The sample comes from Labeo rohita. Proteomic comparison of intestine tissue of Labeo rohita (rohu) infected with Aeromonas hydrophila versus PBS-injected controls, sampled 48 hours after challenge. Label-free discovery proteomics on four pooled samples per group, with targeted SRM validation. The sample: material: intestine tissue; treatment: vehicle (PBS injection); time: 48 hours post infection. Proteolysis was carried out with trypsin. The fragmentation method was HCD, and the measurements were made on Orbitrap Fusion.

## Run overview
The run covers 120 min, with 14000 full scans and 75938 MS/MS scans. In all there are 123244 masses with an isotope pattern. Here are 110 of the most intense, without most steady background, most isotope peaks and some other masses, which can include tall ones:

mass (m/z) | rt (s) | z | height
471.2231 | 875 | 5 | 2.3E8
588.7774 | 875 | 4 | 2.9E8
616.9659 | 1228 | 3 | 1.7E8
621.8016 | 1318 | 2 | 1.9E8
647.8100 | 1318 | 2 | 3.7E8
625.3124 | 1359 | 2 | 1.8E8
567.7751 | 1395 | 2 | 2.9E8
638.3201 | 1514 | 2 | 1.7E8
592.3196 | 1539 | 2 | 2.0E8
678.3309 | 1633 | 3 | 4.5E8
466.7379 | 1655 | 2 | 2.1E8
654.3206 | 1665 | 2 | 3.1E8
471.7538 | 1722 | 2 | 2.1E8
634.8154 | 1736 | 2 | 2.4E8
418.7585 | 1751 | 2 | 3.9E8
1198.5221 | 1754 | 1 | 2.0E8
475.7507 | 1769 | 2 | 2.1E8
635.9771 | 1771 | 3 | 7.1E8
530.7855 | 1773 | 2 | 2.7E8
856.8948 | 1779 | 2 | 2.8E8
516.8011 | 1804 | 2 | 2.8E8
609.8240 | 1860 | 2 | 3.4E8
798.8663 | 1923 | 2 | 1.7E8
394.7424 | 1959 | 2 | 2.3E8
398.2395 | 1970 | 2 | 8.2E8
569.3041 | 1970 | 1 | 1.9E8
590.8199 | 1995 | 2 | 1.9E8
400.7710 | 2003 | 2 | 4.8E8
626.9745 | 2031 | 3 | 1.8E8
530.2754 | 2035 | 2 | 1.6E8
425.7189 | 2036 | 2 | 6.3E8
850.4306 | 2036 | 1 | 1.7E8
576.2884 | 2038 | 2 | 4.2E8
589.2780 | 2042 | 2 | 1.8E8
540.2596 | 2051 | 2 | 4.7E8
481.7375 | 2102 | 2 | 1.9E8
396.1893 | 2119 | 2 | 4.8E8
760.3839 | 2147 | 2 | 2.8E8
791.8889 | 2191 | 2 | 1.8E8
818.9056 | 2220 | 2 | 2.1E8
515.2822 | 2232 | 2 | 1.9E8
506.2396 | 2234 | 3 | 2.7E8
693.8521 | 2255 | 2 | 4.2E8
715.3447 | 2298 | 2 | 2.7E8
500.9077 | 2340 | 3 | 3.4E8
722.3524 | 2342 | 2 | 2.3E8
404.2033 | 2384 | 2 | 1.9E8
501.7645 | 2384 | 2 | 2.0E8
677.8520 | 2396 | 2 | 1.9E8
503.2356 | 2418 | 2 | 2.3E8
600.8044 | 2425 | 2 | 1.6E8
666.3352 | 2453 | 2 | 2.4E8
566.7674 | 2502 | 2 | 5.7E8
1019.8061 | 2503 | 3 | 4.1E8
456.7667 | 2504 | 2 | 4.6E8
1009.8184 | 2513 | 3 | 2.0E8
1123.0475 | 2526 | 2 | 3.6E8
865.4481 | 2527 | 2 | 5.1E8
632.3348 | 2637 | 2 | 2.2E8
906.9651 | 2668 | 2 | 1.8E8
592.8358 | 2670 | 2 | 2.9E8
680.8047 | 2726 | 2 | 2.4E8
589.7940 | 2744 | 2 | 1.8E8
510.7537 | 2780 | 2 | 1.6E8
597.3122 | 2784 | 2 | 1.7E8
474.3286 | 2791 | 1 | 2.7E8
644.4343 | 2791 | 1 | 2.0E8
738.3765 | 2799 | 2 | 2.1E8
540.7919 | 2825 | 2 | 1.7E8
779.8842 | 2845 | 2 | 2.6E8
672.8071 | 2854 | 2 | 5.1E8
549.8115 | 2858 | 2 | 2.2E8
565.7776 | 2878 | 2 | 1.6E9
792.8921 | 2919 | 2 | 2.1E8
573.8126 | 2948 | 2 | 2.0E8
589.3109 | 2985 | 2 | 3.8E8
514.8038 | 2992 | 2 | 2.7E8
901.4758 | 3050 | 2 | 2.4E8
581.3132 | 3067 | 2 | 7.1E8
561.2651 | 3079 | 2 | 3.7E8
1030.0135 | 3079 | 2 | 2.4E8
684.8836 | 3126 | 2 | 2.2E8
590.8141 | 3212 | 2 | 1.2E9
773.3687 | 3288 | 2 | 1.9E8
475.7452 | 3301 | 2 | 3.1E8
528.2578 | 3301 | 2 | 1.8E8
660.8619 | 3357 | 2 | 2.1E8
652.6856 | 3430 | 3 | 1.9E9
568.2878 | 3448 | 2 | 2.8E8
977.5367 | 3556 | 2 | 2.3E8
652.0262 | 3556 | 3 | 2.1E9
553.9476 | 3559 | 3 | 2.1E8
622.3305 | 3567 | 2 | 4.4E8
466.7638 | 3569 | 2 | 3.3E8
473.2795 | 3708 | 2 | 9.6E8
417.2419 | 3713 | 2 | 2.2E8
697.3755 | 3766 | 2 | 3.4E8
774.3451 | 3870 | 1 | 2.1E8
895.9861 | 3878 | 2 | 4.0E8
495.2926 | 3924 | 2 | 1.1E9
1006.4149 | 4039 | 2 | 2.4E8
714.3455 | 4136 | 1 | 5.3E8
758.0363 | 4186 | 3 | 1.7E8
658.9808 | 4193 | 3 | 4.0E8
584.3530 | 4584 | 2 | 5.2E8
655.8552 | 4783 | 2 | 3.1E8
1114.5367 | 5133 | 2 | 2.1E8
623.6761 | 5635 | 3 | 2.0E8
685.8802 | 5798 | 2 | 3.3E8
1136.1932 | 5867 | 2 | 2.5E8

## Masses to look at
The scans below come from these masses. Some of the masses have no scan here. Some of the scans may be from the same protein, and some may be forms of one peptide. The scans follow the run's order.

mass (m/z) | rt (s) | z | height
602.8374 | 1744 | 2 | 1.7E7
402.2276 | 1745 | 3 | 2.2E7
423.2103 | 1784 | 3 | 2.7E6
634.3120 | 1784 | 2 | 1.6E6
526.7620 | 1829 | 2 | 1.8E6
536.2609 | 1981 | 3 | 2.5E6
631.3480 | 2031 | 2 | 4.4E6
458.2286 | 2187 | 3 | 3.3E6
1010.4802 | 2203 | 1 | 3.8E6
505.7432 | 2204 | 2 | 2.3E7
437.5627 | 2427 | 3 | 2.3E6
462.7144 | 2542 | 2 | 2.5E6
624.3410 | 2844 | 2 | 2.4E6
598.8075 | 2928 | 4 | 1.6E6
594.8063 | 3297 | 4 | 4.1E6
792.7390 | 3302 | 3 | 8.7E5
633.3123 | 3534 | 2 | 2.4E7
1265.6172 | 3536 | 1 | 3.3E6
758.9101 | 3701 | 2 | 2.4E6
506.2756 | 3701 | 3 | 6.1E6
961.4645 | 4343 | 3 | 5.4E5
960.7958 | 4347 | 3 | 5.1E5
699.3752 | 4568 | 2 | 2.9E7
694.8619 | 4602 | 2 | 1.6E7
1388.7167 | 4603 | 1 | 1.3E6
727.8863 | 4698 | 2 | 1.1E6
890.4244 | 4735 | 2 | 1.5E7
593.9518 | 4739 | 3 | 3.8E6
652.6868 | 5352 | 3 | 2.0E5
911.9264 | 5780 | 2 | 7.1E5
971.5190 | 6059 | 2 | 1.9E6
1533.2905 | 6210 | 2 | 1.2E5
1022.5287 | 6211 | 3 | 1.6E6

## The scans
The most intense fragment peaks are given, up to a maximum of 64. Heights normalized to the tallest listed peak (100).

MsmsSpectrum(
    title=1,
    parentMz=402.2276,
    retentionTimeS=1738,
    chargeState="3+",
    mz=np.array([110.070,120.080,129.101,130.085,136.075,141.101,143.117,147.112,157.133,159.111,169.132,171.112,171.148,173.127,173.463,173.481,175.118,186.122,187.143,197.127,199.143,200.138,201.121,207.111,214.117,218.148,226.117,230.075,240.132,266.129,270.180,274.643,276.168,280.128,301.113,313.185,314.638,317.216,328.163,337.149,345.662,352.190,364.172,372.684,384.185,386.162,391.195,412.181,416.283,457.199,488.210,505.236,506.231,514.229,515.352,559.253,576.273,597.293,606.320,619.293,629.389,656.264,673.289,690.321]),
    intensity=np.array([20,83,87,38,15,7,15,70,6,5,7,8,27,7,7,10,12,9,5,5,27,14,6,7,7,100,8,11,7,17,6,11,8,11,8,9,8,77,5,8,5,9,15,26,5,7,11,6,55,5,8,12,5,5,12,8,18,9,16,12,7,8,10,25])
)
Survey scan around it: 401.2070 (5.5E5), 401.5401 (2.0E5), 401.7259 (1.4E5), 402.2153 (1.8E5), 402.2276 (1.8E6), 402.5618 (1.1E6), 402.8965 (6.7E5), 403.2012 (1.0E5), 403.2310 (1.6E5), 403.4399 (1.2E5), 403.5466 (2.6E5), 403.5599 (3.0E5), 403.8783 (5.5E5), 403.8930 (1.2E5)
First choice: FKDNANVVVAK (confidence 99%)
From: protein disulfide-isomerase (H4Q32_012008, A0ABQ8MKT8)
Fragment assignments:
- 147.112: y1 +K
- 218.148: y2 +A
- 317.216: y3 +V
- 159.111: y3 2+
- 416.283: y4 +V
- 515.352: y5 +V
- 629.389: y6 +N
- 276.168: b2 +FK
- 391.195: b3 +D
- 505.236: b4 +N
- 576.273: b5 +A
- 690.321: b6 +N
- 345.662: b6 2+
- 129.101: y1-H2O
- 130.085: y1-NH3
- 200.138: y2-H2O
- 201.121: y2-NH3
- 488.210: b4-NH3
- 559.253: b5-NH3
- 280.128: b5-NH3 2+
- 673.289: b6-NH3
- 337.149: b6-NH3 2+
- 143.117: internal VA-CO
- 171.112: internal VA
- 171.148: internal VV-CO
- 186.122: internal NV-CO
- 199.143: internal VV
- 214.117: internal NV
- 230.075: internal DN
- 270.180: internal VVA
- 301.113: internal DNA
- 313.185: internal NVV
- 120.080: immonium F

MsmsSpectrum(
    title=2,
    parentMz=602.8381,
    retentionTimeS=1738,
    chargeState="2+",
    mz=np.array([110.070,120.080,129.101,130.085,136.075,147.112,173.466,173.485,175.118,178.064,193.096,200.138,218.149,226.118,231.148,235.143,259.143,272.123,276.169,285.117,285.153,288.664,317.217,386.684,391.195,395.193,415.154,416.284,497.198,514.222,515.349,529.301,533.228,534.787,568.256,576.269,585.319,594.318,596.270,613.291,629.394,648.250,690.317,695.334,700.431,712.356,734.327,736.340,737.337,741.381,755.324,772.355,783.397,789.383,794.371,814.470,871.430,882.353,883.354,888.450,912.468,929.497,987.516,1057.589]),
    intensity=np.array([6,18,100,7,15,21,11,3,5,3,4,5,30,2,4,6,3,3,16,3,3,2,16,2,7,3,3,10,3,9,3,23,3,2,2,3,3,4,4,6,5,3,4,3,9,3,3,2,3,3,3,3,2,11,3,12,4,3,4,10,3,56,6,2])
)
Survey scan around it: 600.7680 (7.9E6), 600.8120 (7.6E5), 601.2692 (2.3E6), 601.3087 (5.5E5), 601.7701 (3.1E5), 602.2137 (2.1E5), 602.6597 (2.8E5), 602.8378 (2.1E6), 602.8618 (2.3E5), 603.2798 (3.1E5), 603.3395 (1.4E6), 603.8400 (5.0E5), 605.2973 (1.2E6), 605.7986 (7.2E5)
The same neutral mass as scan 1, at another charge and at about the same time. Recurring here: scan 1's b5, b6, y1, y2, y3, y4, y5 and y6.
First choice: FKDNANVVVAK (confidence 99%)
From: protein disulfide-isomerase (H4Q32_012008, A0ABQ8MKT8)
Fragment assignments:
- 147.112: y1 +K
- 218.149: y2 +A
- 317.217: y3 +V
- 416.284: y4 +V
- 515.349: y5 +V
- 629.394: y6 +N
- 700.431: y7 +A
- 814.470: y8 +N
- 929.497: y9 +D
- 1057.589: y10 +K
- 529.301: y10 2+
- 276.169: b2 +FK
- 391.195: b3 +D
- 576.269: b5 +NA
- 690.317: b6 +N
- 789.383: b7 +V
- 395.193: b7 2+
- 888.450: b8 +V
- 987.516: b9 +V
- 129.101: y1-H2O
- 130.085: y1-NH3
- 200.138: y2-H2O
- 912.468: y9-NH3
- 259.143: b2-NH3
- 772.355: b7-NH3
- 386.684: b7-NH3 2+
- 871.430: b8-NH3
- 594.318: p-NH3 2+
- 285.153: internal ANV
- 415.154: internal DNAN
- 120.080: immonium F

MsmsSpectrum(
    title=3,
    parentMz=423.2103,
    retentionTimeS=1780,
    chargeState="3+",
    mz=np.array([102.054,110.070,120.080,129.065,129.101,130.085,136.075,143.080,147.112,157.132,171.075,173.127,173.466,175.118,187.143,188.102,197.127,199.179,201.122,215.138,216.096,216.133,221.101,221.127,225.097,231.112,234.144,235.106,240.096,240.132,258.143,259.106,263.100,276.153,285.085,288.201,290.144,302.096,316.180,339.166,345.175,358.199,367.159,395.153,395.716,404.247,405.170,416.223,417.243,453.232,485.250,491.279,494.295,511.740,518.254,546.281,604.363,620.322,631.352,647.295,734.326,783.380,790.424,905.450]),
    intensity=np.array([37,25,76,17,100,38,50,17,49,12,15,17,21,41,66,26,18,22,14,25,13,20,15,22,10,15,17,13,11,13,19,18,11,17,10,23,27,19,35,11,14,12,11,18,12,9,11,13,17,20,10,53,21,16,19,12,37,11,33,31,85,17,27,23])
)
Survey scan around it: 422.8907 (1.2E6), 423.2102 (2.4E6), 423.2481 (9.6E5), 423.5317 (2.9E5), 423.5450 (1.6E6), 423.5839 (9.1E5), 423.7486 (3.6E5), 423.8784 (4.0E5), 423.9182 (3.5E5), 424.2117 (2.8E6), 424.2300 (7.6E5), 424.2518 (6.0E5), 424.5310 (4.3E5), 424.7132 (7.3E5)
First choice: NTFDGEISKEK (confidence 99%)
From: protein disulfide-isomerase (H4Q32_012008, A0ABQ8MKT8)
Fragment assignments:
- 147.112: y1 +K
- 276.153: y2 +E
- 404.247: y3 +K
- 491.279: y4 +S
- 604.363: y5 +I
- 790.424: y7 +GE
- 395.716: y7 2+
- 905.450: y8 +D
- 453.232: y8 2+
- 216.096: b2 +NT
- 129.101: y1-H2O
- 130.085: y1-NH3
- 258.143: y2-H2O
- 358.199: y6-H2O 2+
- 518.254: y9-NH3 2+
- 188.102: a2
- 302.096: internal DGE
- 345.175: internal SKE
- 102.054: immonium E
- 120.080: immonium F

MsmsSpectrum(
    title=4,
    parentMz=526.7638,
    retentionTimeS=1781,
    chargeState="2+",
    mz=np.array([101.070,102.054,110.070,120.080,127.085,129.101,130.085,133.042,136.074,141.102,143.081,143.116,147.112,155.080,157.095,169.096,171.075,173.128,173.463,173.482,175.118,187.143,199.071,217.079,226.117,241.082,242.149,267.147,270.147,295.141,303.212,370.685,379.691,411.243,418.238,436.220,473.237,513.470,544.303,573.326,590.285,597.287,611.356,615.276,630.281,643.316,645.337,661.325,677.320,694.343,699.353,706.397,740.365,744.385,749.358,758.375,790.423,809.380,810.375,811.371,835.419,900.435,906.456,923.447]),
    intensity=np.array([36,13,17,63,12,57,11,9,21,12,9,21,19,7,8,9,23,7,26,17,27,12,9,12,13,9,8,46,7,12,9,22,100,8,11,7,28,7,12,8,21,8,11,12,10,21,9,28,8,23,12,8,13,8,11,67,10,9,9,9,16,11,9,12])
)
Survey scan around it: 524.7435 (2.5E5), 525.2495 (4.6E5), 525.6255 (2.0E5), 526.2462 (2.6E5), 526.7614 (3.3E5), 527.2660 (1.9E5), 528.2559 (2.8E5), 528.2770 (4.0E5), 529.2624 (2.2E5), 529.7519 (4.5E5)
First choice: FFPAGDDRK (confidence 99%)
From: protein disulfide-isomerase (H4Q32_012008, A0ABQ8MKT8)
Fragment assignments:
- 147.112: y1 +K
- 303.212: y2 +R
- 418.238: y3 +D
- 590.285: y5 +GD
- 661.325: y6 +A
- 758.375: y7 +P
- 379.691: y7 2+
- 295.141: b2 +FF
- 129.101: y1-H2O
- 130.085: y1-NH3
- 643.316: y6-H2O
- 740.365: y7-H2O
- 370.685: y7-H2O 2+
- 267.147: a2
- 226.117: internal PAG
- 120.080: immonium F

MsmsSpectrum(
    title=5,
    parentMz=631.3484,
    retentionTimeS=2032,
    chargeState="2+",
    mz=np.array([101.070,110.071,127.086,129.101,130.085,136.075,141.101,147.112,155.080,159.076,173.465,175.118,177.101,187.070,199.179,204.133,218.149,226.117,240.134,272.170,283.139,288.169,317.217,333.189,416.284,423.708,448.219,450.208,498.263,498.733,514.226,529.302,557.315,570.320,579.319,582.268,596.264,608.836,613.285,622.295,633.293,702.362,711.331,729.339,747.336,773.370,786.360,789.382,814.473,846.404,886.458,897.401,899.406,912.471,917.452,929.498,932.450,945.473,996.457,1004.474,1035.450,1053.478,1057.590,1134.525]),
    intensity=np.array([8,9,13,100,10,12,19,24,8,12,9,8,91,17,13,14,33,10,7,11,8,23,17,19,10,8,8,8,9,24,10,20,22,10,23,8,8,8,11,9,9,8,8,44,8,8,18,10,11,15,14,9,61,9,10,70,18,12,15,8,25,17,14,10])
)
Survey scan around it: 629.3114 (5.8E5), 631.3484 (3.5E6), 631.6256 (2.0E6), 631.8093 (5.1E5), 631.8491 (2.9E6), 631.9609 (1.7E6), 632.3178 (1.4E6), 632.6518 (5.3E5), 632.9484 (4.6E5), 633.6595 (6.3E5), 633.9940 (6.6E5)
Against scan 2, this peptide measures about 57.02 Da heavier. Recurring here: scan 2's y1, y2, y3, y4, y8, y9, y10 and y10 2+. Shifted by that mass: scan 2's b2 to 333.189, b3 to 448.219, b5 to 633.293, b6 to 747.336, b7 to 846.404.
First choice: (cam)-FKDNANVVVAK (confidence 75%); something unlisted (confidence 25%)
From: protein disulfide-isomerase (H4Q32_012008, A0ABQ8MKT8), if the peptide is right
Fragment assignments:
- 147.112: y1 +K
- 218.149: y2 +A
- 317.217: y3 +V
- 416.284: y4 +V
- 814.473: y8
- 929.498: y9 +D
- 1057.590: y10 +K
- 529.302: y10 2+
- 333.189: b2 +(cam)-FK
- 448.219: b3 +D
- 633.293: b5 +NA
- 747.336: b6 +N
- 846.404: b7 +V
- 423.708: b7 2+
- 945.473: b8 +V
- 129.101: y1-H2O
- 130.085: y1-NH3
- 912.471: y9-NH3
- 177.101: a1

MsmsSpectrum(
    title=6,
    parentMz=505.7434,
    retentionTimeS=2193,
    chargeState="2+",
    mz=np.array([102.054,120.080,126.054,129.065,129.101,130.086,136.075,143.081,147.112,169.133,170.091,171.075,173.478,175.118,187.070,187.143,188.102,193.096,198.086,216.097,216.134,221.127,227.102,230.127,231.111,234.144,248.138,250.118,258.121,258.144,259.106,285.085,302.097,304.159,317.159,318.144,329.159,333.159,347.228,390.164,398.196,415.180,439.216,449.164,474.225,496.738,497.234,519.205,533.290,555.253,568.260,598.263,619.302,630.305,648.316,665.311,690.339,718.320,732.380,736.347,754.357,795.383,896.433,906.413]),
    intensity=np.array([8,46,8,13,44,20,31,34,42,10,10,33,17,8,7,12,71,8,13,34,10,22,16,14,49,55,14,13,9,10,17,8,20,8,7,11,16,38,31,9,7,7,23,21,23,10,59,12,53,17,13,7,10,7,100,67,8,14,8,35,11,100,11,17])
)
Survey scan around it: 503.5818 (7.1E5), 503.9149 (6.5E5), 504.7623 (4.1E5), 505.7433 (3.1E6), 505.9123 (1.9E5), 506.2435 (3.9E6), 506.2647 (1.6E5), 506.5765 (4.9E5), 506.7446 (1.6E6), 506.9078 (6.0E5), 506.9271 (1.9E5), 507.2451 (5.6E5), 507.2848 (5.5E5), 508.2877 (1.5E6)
Compared with scan 3, the neutral mass is about 257.14 Da lighter. Shared peaks include scan 3's b2 and y1. Shifted by that mass: scan 3's y4 to 234.144 (y2 here), y5 to 347.228 (y3 here), y7 to 533.290 (y5 here), y8 to 648.316 (y6 here).
First choice: NTFDGEISK (confidence 99%)
From: protein disulfide-isomerase (H4Q32_012008, A0ABQ8MKT8)
Fragment assignments:
- 147.112: y1 +K
- 234.144: y2 +S
- 347.228: y3 +I
- 533.290: y5 +GE
- 648.316: y6 +D
- 795.383: y7 +F
- 398.196: y7 2+
- 896.433: y8 +T
- 216.097: b2 +NT
- 129.101: y1-H2O
- 130.086: y1-NH3
- 216.134: y2-H2O
- 230.127: y4-NH3 2+
- 258.144: y5-H2O 2+
- 630.305: y6-H2O
- 198.086: b2-H2O
- 188.102: a2
- 496.738: p-H2O 2+
- 187.070: internal GE
- 302.097: internal DGE
- 415.180: internal DGEI
- 449.164: internal FDGE
- 102.054: immonium E
- 120.080: immonium F
Further peaks fit a co-eluting peptide: QFAPEYEK, 2+, precursor 506.24. Ions: y3 439.216, y4 568.260, y5 665.311, y6 736.347

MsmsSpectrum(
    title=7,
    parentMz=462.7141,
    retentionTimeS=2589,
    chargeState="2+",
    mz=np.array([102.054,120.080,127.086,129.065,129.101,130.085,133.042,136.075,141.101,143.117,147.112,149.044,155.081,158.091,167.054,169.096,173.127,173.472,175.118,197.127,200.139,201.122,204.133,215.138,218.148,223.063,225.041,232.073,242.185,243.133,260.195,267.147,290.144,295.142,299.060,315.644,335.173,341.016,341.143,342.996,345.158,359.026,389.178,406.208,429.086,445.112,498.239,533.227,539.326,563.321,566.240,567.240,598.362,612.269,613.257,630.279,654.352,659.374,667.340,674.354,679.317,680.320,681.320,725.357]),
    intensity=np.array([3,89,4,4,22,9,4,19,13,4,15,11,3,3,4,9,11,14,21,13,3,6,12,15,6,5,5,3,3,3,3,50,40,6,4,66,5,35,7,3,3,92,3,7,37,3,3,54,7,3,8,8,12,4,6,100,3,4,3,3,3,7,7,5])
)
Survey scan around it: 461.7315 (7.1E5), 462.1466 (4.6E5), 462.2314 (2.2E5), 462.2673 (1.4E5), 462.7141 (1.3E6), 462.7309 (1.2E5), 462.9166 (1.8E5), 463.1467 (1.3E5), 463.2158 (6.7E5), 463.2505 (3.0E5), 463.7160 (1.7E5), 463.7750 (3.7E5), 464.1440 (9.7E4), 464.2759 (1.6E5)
Against scan 4, this peptide measures about 128.10 Da lighter. Recurring here: scan 4's b2. Shifted by that mass, divided by the ion's charge: that scan's y2 to 175.118 (y1 here), y3 to 290.144 (y2 here), y6 to 533.227 (y5 here), y7 to 630.279 (y6 here), y7 2+ to 315.644 (y6 2+ here).
First choice: FFPAGDDR (confidence 95%)
From: protein disulfide-isomerase (H4Q32_012008, A0ABQ8MKT8)
Fragment assignments:
- 175.118: y1 +R
- 290.144: y2 +D
- 533.227: y5 +AGD
- 630.279: y6 +P
- 315.644: y6 2+
- 389.178: y7 2+ +F
- 295.142: b2 +FF
- 158.091: y1-NH3
- 612.269: y6-H2O
- 613.257: y6-NH3
- 267.147: a2
- 129.065: internal AG
- 141.101: internal PA-CO
- 169.096: internal PA
- 341.143: internal PAGD
- 120.080: immonium F

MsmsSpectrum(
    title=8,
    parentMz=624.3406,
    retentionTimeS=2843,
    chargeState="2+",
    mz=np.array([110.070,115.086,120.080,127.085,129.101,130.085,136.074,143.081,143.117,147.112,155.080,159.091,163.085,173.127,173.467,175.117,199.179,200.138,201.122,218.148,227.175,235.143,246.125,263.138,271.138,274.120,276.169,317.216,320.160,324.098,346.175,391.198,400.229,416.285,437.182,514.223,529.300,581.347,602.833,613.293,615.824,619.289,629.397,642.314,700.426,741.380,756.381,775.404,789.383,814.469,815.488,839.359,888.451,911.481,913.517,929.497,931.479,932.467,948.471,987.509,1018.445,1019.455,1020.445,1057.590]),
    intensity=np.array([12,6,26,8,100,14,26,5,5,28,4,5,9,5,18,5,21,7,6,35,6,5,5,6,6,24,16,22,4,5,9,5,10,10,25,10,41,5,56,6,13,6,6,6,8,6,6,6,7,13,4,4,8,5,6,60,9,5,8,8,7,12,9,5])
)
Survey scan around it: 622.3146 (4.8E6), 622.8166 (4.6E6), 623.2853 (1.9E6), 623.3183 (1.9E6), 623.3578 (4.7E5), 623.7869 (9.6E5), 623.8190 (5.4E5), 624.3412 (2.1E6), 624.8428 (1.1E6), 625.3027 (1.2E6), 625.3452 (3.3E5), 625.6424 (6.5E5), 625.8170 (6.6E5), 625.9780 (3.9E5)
Against scan 2, this peptide measures about 43.00 Da heavier. The peaks in common include that scan's y3, y4, y6, y7, y8, y9, y10 and y10 2+. Moved by the same mass: scan 2's b5 to 619.289.
First choice: (carb)-FKDNANVVVAK (confidence 90%)
From: protein disulfide-isomerase (H4Q32_012008, A0ABQ8MKT8)
Fragment assignments:
- 147.112: y1 +K
- 218.148: y2 +A
- 317.216: y3 +V
- 416.285: y4 +V
- 629.397: y6 +NV
- 700.426: y7 +A
- 814.469: y8 +N
- 929.497: y9 +D
- 1057.590: y10 +K
- 529.300: y10 2+
- 619.289: b5
- 129.101: y1-H2O
- 130.085: y1-NH3
- 200.138: y2-H2O
- 201.122: y2-NH3
- 911.481: y9-H2O
- 163.085: a1
- 615.824: p-NH3 2+
- 120.080: immonium F

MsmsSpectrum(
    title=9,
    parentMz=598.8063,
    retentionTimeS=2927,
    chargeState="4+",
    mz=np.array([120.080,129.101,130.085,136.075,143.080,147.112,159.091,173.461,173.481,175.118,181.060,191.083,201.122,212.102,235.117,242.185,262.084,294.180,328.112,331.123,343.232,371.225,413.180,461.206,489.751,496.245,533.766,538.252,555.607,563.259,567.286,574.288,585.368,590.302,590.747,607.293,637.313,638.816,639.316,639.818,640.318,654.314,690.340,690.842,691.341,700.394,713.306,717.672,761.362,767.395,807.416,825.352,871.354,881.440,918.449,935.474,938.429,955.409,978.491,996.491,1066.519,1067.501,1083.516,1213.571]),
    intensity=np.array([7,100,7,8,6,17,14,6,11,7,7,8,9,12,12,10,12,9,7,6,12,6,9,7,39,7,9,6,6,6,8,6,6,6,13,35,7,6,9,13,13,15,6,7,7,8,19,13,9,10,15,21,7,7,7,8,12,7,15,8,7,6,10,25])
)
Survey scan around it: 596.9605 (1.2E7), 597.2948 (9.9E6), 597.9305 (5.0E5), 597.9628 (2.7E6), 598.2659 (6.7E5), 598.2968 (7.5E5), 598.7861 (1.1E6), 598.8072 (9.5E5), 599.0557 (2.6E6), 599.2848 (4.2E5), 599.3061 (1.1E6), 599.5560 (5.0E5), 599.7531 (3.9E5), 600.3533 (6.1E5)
First choice: LKPHLM(ox)SQDIPDDWDKNPVK (confidence 90%)
From: protein disulfide-isomerase (H4Q32_012008, A0ABQ8MKT8)
Fragment assignments:
- 147.112: y1 +K
- 343.232: y3 +PV
- 585.368: y5 +KN
- 700.394: y6 +D
- 1213.571: y10
- 607.293: y10 2+
- 717.672: y18 3+
- 242.185: b2 +LK
- 1066.519: b9
- 533.766: b9 2+
- 590.302: b10 2+ +I
- 129.101: y1-H2O
- 130.085: y1-NH3
- 1067.501: y18-NH3 2+
- 328.112: internal PDD
- 331.123: internal SQD
- 159.091: immonium W

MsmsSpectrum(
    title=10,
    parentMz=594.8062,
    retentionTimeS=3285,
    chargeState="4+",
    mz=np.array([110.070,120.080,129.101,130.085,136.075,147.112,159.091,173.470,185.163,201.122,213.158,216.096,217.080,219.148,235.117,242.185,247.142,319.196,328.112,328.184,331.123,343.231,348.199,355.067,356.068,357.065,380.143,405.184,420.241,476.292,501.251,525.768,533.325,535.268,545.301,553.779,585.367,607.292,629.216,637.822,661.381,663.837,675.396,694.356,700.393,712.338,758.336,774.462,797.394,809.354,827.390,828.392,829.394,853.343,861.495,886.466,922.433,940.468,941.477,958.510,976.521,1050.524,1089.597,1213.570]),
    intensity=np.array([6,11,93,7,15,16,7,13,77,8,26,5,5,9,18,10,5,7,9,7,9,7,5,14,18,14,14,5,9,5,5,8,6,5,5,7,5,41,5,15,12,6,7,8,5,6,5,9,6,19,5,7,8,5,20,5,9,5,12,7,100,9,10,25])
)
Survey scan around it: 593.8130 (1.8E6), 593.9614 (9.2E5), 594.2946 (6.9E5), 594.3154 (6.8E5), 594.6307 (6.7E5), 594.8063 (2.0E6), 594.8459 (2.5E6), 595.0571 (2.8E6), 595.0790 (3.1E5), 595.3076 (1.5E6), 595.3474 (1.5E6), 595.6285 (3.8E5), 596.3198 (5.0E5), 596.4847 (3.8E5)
Relative to scan 9, the neutral mass is about 16.00 Da lighter. The peaks in common include that scan's b2, y1, y3, y5, y6, y10 and y10 2+. Shifted by that mass, divided by the ion's charge: that scan's b9 to 1050.524, b9 2+ to 525.768, y18 3+ to 712.338.
First choice: LKPHLMSQDIPDDWDKNPVK (confidence 99%)
From: protein disulfide-isomerase (H4Q32_012008, A0ABQ8MKT8)
Fragment assignments:
- 147.112: y1 +K
- 343.231: y3 +PV
- 585.367: y5 +KN
- 700.393: y6 +D
- 886.466: y7 +W
- 501.251: y8 2+ +D
- 1213.570: y10 +PD
- 607.292: y10 2+
- 663.837: y11 2+ +I
- 712.338: y18 3+
- 242.185: b2 +LK
- 476.292: b4 +PH
- 1050.524: b9
- 525.768: b9 2+
- 129.101: y1-H2O
- 130.085: y1-NH3
- 110.070: immonium H
- 159.091: immonium W

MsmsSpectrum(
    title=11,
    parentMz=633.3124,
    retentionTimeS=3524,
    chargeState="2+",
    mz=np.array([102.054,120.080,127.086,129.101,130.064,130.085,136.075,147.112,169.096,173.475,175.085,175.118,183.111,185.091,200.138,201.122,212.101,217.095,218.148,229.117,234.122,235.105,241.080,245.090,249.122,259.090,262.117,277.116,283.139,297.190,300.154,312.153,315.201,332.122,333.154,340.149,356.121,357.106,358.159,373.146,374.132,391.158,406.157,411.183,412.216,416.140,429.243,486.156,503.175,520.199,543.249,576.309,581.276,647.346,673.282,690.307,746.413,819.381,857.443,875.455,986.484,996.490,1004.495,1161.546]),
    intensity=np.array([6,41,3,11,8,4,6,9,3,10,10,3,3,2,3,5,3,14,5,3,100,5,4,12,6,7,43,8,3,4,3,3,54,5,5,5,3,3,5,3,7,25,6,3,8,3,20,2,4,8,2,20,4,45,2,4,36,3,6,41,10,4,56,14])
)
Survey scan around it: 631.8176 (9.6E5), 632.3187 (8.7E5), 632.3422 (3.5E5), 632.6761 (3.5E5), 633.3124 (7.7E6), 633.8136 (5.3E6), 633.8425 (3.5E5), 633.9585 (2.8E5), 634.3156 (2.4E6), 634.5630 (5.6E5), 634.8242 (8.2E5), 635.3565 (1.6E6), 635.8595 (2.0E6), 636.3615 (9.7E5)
First choice: NFEEVAFNPAK (confidence 99%)
From: protein disulfide-isomerase (H4Q32_012008, A0ABQ8MKT8)
Fragment assignments:
- 147.112: y1 +K
- 218.148: y2 +A
- 315.201: y3 +P
- 429.243: y4 +N
- 576.309: y5 +F
- 647.346: y6 +A
- 746.413: y7 +V
- 875.455: y8 +E
- 1004.495: y9 +E
- 262.117: b2 +NF
- 391.158: b3 +E
- 520.199: b4 +E
- 690.307: b6 +VA
- 129.101: y1-H2O
- 130.085: y1-NH3
- 200.138: y2-H2O
- 201.122: y2-NH3
- 297.190: y3-H2O
- 412.216: y4-NH3
- 857.443: y8-H2O
- 986.484: y9-H2O
- 245.090: b2-NH3
- 373.146: b3-H2O
- 374.132: b3-NH3
- 503.175: b4-NH3
- 673.282: b6-NH3
- 234.122: a2
- 169.096: internal PA
- 212.101: internal NP
- 229.117: internal EV
- 241.080: internal EE-H2O
- 249.122: internal FE-CO
- 259.090: internal EE
- 277.116: internal FE
- 283.139: internal NPA
- 300.154: internal EVA
- 333.154: internal AFN
- 340.149: internal EEV-H2O
- 358.159: internal EEV
- 406.157: internal FEE
- 102.054: immonium E
- 120.080: immonium F

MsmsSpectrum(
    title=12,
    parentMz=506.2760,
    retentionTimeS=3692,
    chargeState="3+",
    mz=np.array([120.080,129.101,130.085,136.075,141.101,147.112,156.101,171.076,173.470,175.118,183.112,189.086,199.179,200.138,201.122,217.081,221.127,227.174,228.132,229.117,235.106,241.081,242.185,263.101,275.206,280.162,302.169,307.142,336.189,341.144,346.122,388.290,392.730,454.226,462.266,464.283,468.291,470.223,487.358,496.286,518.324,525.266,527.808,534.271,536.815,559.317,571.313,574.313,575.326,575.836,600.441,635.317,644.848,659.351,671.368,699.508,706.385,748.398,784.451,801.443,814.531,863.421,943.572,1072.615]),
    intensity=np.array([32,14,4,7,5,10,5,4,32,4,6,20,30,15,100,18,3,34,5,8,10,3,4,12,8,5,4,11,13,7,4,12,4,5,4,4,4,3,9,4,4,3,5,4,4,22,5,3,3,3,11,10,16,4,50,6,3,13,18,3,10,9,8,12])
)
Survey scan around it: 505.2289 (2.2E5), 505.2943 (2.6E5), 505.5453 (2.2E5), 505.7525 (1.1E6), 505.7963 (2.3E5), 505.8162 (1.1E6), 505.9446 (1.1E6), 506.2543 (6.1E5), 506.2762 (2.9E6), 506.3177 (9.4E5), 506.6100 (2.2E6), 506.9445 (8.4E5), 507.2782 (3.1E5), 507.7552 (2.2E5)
First choice: DISEEEDVLVLKK (confidence 99%)
From: protein disulfide-isomerase (H4Q32_012008, A0ABQ8MKT8)
Fragment assignments:
- 147.112: y1 +K
- 275.206: y2 +K
- 388.290: y3 +L
- 487.358: y4 +V
- 600.441: y5 +L
- 699.508: y6 +V
- 814.531: y7 +D
- 943.572: y8 +E
- 1072.615: y9 +E
- 536.815: y9 2+
- 644.848: y11 2+ +SE
- 229.117: b2 +DI
- 129.101: y1-H2O
- 130.085: y1-NH3
- 527.808: y9-H2O 2+
- 201.122: a2
- 346.122: internal SEE

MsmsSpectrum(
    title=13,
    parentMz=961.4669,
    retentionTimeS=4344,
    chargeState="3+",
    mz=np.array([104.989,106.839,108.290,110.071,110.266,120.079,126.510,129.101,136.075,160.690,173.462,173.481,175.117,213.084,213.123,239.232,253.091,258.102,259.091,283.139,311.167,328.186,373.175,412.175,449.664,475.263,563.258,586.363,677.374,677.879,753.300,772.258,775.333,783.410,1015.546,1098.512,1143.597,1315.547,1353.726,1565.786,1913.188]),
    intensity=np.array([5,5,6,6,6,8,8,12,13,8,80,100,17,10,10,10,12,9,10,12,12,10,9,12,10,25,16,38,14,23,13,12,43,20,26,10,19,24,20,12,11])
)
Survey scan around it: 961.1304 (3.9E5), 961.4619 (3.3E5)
First choice: DHPVNPDPGQEEPDPLQDNSIGLIQR with an M+2 precursor (confidence 90%)
From: DUF1279 domain-containing protein (H4Q32_005813, A0ABQ8LRM5)
Fragment assignments:
- 175.117: y1 +R
- 586.363: y5
- 1015.546: y9
- 1143.597: y10 +Q
- 677.374: y12 2+ +PL
- 783.410: y14 2+ +PD
- 253.091: b2 +DH
- 563.258: b5 +PVN
- 775.333: b7 +PD
- 1315.547: b12
- 283.139: internal PGQ
- 311.167: internal PVN
- 110.071: immonium H
- 677.879: y12 2+ iso1

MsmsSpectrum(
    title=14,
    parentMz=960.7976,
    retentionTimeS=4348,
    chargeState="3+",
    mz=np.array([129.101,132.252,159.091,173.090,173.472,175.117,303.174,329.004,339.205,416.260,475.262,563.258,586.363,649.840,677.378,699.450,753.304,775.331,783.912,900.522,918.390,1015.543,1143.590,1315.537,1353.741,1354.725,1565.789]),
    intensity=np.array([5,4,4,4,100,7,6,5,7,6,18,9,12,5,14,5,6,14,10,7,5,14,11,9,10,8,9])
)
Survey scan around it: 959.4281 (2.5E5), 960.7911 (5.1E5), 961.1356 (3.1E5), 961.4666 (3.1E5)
First choice: DHPVNPDPGQEEPDPLQDNSIGLIQR (confidence 90%)
From: DUF1279 domain-containing protein (H4Q32_005813, A0ABQ8LRM5)
Fragment assignments:
- 175.117: y1 +R
- 303.174: y2 +Q
- 416.260: y3 +I
- 586.363: y5 +GL
- 699.450: y6 +I
- 900.522: y8 +NS
- 1015.543: y9 +D
- 1143.590: y10 +Q
- 1353.741: y12 +PL
- 677.378: y12 2+
- 1565.789: y14 +PD
- 563.258: b5
- 775.331: b7 +PD
- 1315.537: b12

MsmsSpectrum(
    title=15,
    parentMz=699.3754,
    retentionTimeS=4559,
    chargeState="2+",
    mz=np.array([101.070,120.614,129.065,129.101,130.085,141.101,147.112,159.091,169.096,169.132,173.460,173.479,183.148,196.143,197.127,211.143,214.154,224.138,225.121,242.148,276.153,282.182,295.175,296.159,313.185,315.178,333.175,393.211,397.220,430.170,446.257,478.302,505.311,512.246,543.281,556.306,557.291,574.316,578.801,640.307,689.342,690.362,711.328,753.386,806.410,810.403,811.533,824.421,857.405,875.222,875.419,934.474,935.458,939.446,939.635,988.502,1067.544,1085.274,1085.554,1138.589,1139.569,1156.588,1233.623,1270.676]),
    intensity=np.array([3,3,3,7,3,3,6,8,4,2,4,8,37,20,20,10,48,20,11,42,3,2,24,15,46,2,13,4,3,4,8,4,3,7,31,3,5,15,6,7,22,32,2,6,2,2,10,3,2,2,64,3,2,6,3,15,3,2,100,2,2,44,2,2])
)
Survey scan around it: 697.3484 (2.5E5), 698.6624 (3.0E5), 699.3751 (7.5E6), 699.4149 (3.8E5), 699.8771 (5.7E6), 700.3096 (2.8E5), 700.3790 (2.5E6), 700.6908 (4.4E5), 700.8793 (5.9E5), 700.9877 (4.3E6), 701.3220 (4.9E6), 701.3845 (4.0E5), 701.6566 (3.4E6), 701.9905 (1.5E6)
First choice: QLAPIWDQLGEK (confidence 99%)
From: protein disulfide-isomerase (H4Q32_012008, A0ABQ8MKT8)
Fragment assignments:
- 147.112: y1 +K
- 276.153: y2 +E
- 333.175: y3 +G
- 446.257: y4 +L
- 574.316: y5 +Q
- 689.342: y6 +D
- 875.419: y7 +W
- 988.502: y8 +I
- 1085.554: y9 +P
- 543.281: y9 2+
- 1156.588: y10 +A
- 578.801: y10 2+
- 242.148: b2 +QL
- 313.185: b3 +A
- 824.421: b7
- 129.101: y1-H2O
- 130.085: y1-NH3
- 556.306: y5-H2O
- 557.291: y5-NH3
- 857.405: y7-H2O
- 1067.544: y9-H2O
- 1138.589: y10-H2O
- 1139.569: y10-NH3
- 224.138: b2-H2O
- 225.121: b2-NH3
- 295.175: b3-H2O
- 296.159: b3-NH3
- 393.211: b4-NH3
- 505.311: b5-H2O
- 806.410: b7-H2O
- 934.474: b8-H2O
- 935.458: b8-NH3
- 1233.623: b11-H2O
- 101.070: a1
- 214.154: a2
- 690.362: p-H2O 2+
- 141.101: internal AP-CO
- 169.096: internal AP
- 183.148: internal PI-CO
- 211.143: internal PI
- 282.182: internal LAP
- 397.220: internal PIW
- 430.170: internal WDQ
- 512.246: internal PIWD
- 640.307: internal PIWDQ
- 753.386: internal PIWDQL
- 159.091: immonium W

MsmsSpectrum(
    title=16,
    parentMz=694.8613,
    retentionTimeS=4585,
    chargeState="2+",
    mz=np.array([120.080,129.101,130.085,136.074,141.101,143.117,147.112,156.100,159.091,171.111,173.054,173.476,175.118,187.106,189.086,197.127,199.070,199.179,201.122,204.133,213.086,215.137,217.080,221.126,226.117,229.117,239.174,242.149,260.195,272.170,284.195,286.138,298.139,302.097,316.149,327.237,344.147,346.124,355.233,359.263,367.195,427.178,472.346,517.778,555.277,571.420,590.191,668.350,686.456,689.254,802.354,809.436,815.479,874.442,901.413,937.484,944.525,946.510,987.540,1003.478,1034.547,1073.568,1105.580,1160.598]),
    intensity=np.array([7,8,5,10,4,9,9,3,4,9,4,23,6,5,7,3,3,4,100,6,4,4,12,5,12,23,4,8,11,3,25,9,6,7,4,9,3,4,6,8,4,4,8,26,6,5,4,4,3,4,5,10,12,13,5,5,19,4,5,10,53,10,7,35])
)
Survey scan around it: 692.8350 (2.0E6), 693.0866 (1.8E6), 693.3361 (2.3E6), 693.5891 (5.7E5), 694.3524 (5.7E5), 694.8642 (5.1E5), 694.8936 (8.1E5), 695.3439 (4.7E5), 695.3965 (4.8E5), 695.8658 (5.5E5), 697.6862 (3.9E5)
Relative to scan 12, the neutral mass is about 128.10 Da lighter. Recurring here: that scan's b2 and y1. Moved by the same mass: scan 12's y3 to 260.195 (y2 here), y4 to 359.263 (y3 here), y5 to 472.346 (y4 here), y8 to 815.479 (y7 here), y9 to 944.525 (y8 here).
First choice: DISEEEDVLVLK (confidence 99%)
From: protein disulfide-isomerase (H4Q32_012008, A0ABQ8MKT8)
Fragment assignments:
- 147.112: y1 +K
- 260.195: y2 +L
- 359.263: y3 +V
- 472.346: y4 +L
- 815.479: y7 +EDV
- 944.525: y8 +E
- 1073.568: y9 +E
- 1160.598: y10 +S
- 229.117: b2 +DI
- 316.149: b3 +S
- 129.101: y1-H2O
- 130.085: y1-NH3
- 298.139: b3-H2O
- 427.178: b4-H2O
- 201.122: a2
- 346.124: internal SEE

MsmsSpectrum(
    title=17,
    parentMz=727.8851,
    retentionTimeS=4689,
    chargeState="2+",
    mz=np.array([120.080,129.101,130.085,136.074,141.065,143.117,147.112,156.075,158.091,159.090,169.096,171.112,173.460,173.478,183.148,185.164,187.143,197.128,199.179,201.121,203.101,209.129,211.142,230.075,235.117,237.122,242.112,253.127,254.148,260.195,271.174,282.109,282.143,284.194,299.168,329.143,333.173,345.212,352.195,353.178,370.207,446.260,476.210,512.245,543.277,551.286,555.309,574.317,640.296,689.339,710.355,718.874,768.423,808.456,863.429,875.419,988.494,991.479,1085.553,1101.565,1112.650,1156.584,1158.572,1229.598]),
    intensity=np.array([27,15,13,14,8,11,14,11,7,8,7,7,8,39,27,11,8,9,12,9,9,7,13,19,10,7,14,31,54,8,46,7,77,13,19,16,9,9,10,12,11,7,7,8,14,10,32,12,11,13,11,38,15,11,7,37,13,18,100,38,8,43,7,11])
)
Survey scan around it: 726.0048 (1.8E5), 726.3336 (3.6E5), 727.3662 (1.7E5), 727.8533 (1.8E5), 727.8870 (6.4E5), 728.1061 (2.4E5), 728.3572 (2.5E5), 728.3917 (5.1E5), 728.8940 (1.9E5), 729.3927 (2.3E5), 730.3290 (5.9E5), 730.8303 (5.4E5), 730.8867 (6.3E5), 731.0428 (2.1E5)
First choice: none found

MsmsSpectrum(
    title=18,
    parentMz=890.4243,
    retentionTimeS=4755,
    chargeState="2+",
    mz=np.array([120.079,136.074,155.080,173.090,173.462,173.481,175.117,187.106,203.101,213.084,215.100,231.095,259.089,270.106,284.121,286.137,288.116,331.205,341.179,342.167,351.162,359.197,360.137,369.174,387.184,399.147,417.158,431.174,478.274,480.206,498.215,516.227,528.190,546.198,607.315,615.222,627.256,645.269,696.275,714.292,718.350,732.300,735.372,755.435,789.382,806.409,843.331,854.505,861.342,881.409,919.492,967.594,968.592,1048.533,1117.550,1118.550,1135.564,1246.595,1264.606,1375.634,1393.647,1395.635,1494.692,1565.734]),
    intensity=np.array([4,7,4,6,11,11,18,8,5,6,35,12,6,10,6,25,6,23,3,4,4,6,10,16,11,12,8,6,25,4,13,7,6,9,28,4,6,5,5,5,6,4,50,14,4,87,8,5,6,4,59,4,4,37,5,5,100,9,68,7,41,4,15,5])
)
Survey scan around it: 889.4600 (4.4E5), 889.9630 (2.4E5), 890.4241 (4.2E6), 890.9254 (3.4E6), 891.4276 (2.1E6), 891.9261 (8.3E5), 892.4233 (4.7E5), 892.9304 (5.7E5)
First choice: VDATEESELAQEFGVR (confidence 99%)
From: protein disulfide-isomerase (H4Q32_012008, A0ABQ8MKT8)
Fragment assignments:
- 175.117: y1 +R
- 331.205: y3 +GV
- 478.274: y4 +F
- 607.315: y5 +E
- 735.372: y6 +Q
- 806.409: y7 +A
- 919.492: y8 +L
- 1048.533: y9 +E
- 1135.564: y10 +S
- 1264.606: y11 +E
- 1393.647: y12 +E
- 1494.692: y13 +T
- 1565.734: y14 +A
- 215.100: b2 +VD
- 286.137: b3 +A
- 387.184: b4 +T
- 516.227: b5 +E
- 645.269: b6 +E
- 732.300: b7 +S
- 861.342: b8 +E
- 718.350: y6-NH3
- 789.382: y7-NH3
- 1117.550: y10-H2O
- 1246.595: y11-H2O
- 1375.634: y12-H2O
- 369.174: b4-H2O
- 498.215: b5-H2O
- 627.256: b6-H2O
- 714.292: b7-H2O
- 843.331: b8-H2O
- 187.106: a2
- 881.409: p-H2O 2+
- 155.080: internal AT-H2O
- 173.090: internal AT
- 203.101: internal TE-CO
- 213.084: internal TE-H2O
- 231.095: internal TE
- 259.089: internal EE
- 270.106: internal DAT-H2O
- 288.116: internal DAT
- 360.137: internal TEE
- 417.158: internal DATE
- 431.174: internal ATEE
- 120.079: immonium F
- 1118.550: y10-H2O iso1

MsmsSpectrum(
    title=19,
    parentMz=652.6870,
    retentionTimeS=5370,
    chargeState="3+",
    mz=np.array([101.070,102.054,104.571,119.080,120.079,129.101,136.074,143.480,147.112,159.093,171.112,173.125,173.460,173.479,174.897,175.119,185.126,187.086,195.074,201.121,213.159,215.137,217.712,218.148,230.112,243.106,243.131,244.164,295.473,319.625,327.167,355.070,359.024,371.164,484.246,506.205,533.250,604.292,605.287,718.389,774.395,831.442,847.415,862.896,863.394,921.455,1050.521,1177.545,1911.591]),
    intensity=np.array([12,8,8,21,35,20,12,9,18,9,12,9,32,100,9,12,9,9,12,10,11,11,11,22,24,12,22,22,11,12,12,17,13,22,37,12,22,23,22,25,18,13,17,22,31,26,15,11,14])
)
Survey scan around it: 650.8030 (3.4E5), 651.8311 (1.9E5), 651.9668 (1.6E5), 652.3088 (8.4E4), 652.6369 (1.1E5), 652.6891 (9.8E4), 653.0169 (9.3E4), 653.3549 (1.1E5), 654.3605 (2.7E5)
First choice: (cam)-ANQLPLVIEFTEQTAPK (confidence 75%); something unlisted (confidence 25%)
From: protein disulfide-isomerase (H4Q32_012008, A0ABQ8MKT8), if the peptide is right
Fragment assignments:
- 147.112: y1 +K
- 244.164: y2 +P
- 774.395: y7
- 921.455: y8 +F
- 243.106: b2 +(cam)-AN
- 371.164: b3 +Q
- 484.246: b4 +L
- 129.101: y1-H2O
- 101.070: a1
- 102.054: immonium E
- 120.079: immonium F

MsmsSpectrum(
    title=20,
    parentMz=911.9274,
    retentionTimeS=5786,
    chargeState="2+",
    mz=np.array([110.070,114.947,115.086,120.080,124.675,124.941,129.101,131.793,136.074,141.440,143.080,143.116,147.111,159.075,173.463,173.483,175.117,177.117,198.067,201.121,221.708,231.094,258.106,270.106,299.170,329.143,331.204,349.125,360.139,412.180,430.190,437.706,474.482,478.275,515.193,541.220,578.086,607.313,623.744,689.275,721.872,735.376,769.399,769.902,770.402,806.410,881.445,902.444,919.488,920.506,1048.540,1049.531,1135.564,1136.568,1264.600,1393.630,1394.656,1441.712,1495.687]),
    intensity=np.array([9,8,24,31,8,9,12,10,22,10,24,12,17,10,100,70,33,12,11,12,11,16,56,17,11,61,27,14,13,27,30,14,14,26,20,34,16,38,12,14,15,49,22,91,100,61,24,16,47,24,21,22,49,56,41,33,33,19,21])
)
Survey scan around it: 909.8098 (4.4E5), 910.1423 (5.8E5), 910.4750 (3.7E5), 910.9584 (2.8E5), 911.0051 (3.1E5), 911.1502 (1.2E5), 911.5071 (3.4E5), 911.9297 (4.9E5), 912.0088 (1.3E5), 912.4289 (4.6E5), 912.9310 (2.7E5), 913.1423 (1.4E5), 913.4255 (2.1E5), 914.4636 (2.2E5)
Against scan 18, the neutral mass is about 43.01 Da heavier. Shared peaks include that scan's y5, y6, y7, y8, y9, y10, y11 and y12. Shifted by that mass: scan 18's b2 to 258.106, b3 to 329.143, b4 to 430.190.
First choice: (carb)-VDATEESELAQEFGVR (confidence 85%); something unlisted (confidence 15%)
From: protein disulfide-isomerase (H4Q32_012008, A0ABQ8MKT8)
Fragment assignments:
- 175.117: y1 +R
- 331.204: y3 +GV
- 478.275: y4 +F
- 607.313: y5 +E
- 735.376: y6 +Q
- 806.410: y7 +A
- 919.488: y8 +L
- 1048.540: y9 +E
- 1135.564: y10 +S
- 1264.600: y11 +E
- 1393.630: y12 +E
- 143.080: b1 +(carb)-V
- 258.106: b2 +D
- 329.143: b3 +A
- 430.190: b4 +T
- 412.180: b4-H2O
- 541.220: b5-H2O
- 115.086: a1
- 231.094: internal TE
- 360.139: internal TEE
- 120.080: immonium F
- 1136.568: y10 iso1

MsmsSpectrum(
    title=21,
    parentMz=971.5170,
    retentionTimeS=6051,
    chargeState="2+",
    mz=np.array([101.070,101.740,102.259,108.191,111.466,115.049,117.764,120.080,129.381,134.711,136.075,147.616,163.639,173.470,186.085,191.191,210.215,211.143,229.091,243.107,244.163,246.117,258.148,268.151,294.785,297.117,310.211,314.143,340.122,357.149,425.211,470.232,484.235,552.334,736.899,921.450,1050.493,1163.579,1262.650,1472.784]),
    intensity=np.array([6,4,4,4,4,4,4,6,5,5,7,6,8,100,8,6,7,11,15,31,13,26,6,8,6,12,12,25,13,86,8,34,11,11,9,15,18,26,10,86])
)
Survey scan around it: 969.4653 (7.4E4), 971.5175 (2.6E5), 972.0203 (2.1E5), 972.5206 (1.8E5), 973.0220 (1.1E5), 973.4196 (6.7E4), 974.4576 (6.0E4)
First choice: (carb)-ANQLPLVIEFTEQTAPK (confidence 85%); something unlisted (confidence 15%)
From: protein disulfide-isomerase (H4Q32_012008, A0ABQ8MKT8)
Fragment assignments:
- 244.163: y2 +PK
- 921.450: y8
- 1050.493: y9 +E
- 1163.579: y10 +I
- 1262.650: y11 +V
- 1472.784: y13 +PL
- 736.899: y13 2+
- 115.049: b1 +(carb)-A
- 229.091: b2 +N
- 357.149: b3 +Q
- 470.232: b4 +L
- 340.122: b3-NH3
- 211.143: internal LP
- 243.107: internal NQ
- 310.211: internal PLV
- 552.334: internal PLVIE
- 101.070: immonium Q
- 120.080: immonium F

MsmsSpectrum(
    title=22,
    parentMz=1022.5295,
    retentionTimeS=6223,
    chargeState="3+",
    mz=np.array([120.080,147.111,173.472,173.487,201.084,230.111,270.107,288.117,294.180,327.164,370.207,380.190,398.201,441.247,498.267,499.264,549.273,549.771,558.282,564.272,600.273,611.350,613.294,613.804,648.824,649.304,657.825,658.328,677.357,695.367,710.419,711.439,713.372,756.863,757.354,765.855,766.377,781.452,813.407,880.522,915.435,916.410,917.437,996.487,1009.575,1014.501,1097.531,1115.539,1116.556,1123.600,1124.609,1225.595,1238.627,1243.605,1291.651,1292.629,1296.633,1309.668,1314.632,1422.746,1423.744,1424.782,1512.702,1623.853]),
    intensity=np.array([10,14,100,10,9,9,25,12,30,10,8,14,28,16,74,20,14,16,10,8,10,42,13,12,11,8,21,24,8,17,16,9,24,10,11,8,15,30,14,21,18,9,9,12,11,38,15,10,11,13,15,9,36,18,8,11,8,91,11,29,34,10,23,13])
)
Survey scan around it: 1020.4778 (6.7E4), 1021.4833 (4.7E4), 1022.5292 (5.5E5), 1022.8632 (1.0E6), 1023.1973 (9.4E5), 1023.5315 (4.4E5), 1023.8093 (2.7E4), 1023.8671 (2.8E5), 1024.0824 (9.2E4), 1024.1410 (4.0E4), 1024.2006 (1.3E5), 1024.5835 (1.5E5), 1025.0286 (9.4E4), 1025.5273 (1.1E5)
First choice: TGPAATTLSDVTQAESLIADNEVAVIGFFK (confidence 99%)
From: protein disulfide-isomerase (H4Q32_012008, A0ABQ8MKT8)
Fragment assignments:
- 147.111: y1 +K
- 294.180: y2 +F
- 441.247: y3 +F
- 498.267: y4 +G
- 611.350: y5 +I
- 710.419: y6 +V
- 781.452: y7 +A
- 880.522: y8 +V
- 1123.600: y10 +NE
- 1238.627: y11 +D
- 1309.668: y12 +A
- 1422.746: y13 +I
- 327.164: b4
- 398.201: b5 +A
- 713.372: b8 +TTL
- 915.435: b10 +SD
- 1014.501: b11 +V
- 1115.539: b12 +T
- 1243.605: b13 +Q
- 1314.632: b14 +A
- 1291.651: y12-H2O
- 1292.629: y12-NH3
- 380.190: b5-H2O
- 695.367: b8-H2O
- 996.487: b11-H2O
- 1097.531: b12-H2O
- 1225.595: b13-H2O
- 1296.633: b14-H2O
- 1512.702: b16-H2O
- 370.207: a5
- 201.084: internal AE
- 230.111: internal TQ
- 270.107: internal AES-H2O
- 288.117: internal AES
- 120.080: immonium F
- 1124.609: y10 iso1
- 1423.744: y13 iso1

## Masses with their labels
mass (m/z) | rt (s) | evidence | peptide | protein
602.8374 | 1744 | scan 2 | FKDNANVVVAK | protein disulfide-isomerase (A0ABQ8MKT8)
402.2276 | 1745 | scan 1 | FKDNANVVVAK | protein disulfide-isomerase (A0ABQ8MKT8)
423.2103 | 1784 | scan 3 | NTFDGEISKEK | protein disulfide-isomerase (A0ABQ8MKT8)
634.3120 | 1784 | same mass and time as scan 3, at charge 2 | NTFDGEISKEK | protein disulfide-isomerase (A0ABQ8MKT8)
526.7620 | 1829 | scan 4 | FFPAGDDRK | protein disulfide-isomerase (A0ABQ8MKT8)
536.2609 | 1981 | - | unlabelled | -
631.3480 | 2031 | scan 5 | (cam)-FKDNANVVVAK (uncertain) | protein disulfide-isomerase (A0ABQ8MKT8), if the peptide is right
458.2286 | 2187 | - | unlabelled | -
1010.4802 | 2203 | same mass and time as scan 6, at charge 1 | NTFDGEISK | protein disulfide-isomerase (A0ABQ8MKT8)
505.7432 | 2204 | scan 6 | NTFDGEISK | protein disulfide-isomerase (A0ABQ8MKT8)
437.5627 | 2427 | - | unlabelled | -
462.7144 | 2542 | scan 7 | FFPAGDDR | protein disulfide-isomerase (A0ABQ8MKT8)
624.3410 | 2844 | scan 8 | (carb)-FKDNANVVVAK | protein disulfide-isomerase (A0ABQ8MKT8)
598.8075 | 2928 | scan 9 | LKPHLM(ox)SQDIPDDWDKNPVK | protein disulfide-isomerase (A0ABQ8MKT8)
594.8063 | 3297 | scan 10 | LKPHLMSQDIPDDWDKNPVK | protein disulfide-isomerase (A0ABQ8MKT8)
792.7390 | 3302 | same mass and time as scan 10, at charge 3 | LKPHLMSQDIPDDWDKNPVK | protein disulfide-isomerase (A0ABQ8MKT8)
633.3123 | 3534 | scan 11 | NFEEVAFNPAK | protein disulfide-isomerase (A0ABQ8MKT8)
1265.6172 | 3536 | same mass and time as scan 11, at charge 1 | NFEEVAFNPAK | protein disulfide-isomerase (A0ABQ8MKT8)
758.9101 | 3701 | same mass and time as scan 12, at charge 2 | DISEEEDVLVLKK | protein disulfide-isomerase (A0ABQ8MKT8)
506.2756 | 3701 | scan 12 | DISEEEDVLVLKK | protein disulfide-isomerase (A0ABQ8MKT8)
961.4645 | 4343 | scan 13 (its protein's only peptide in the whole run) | DHPVNPDPGQEEPDPLQDNSIGLIQR with an M+2 precursor | DUF1279 domain-containing protein (A0ABQ8LRM5) (rests on one peptide)
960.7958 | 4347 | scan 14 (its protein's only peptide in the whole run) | DHPVNPDPGQEEPDPLQDNSIGLIQR | DUF1279 domain-containing protein (A0ABQ8LRM5) (rests on one peptide)
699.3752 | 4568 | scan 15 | QLAPIWDQLGEK | protein disulfide-isomerase (A0ABQ8MKT8)
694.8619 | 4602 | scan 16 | DISEEEDVLVLK | protein disulfide-isomerase (A0ABQ8MKT8)
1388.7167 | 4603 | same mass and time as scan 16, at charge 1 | DISEEEDVLVLK | protein disulfide-isomerase (A0ABQ8MKT8)
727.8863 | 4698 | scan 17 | unlabelled | -
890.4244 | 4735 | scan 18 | VDATEESELAQEFGVR | protein disulfide-isomerase (A0ABQ8MKT8)
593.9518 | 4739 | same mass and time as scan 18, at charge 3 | VDATEESELAQEFGVR | protein disulfide-isomerase (A0ABQ8MKT8)
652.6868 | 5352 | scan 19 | (cam)-ANQLPLVIEFTEQTAPK (uncertain) | protein disulfide-isomerase (A0ABQ8MKT8), if the peptide is right
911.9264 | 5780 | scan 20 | (carb)-VDATEESELAQEFGVR | protein disulfide-isomerase (A0ABQ8MKT8)
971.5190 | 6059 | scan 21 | (carb)-ANQLPLVIEFTEQTAPK | protein disulfide-isomerase (A0ABQ8MKT8)
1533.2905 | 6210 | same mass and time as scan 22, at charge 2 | TGPAATTLSDVTQAESLIADNEVAVIGFFK | protein disulfide-isomerase (A0ABQ8MKT8)
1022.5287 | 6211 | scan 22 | TGPAATTLSDVTQAESLIADNEVAVIGFFK | protein disulfide-isomerase (A0ABQ8MKT8)

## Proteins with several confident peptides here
- Scans 1, 2, 3, 4, 6, 7, 8, 9, 10, 11, 12, 15, 16, 18, 20, 21 and 22: 13 peptides of protein disulfide-isomerase (H4Q32_012008, A0ABQ8MKT8). These scans cover residues 17-29, 80-95, 131-160, 166-176, 183-199, 269-288, 294-304, 320-342 and 363-371 of its 429 residues. Scans 5 and 19 may belong here too.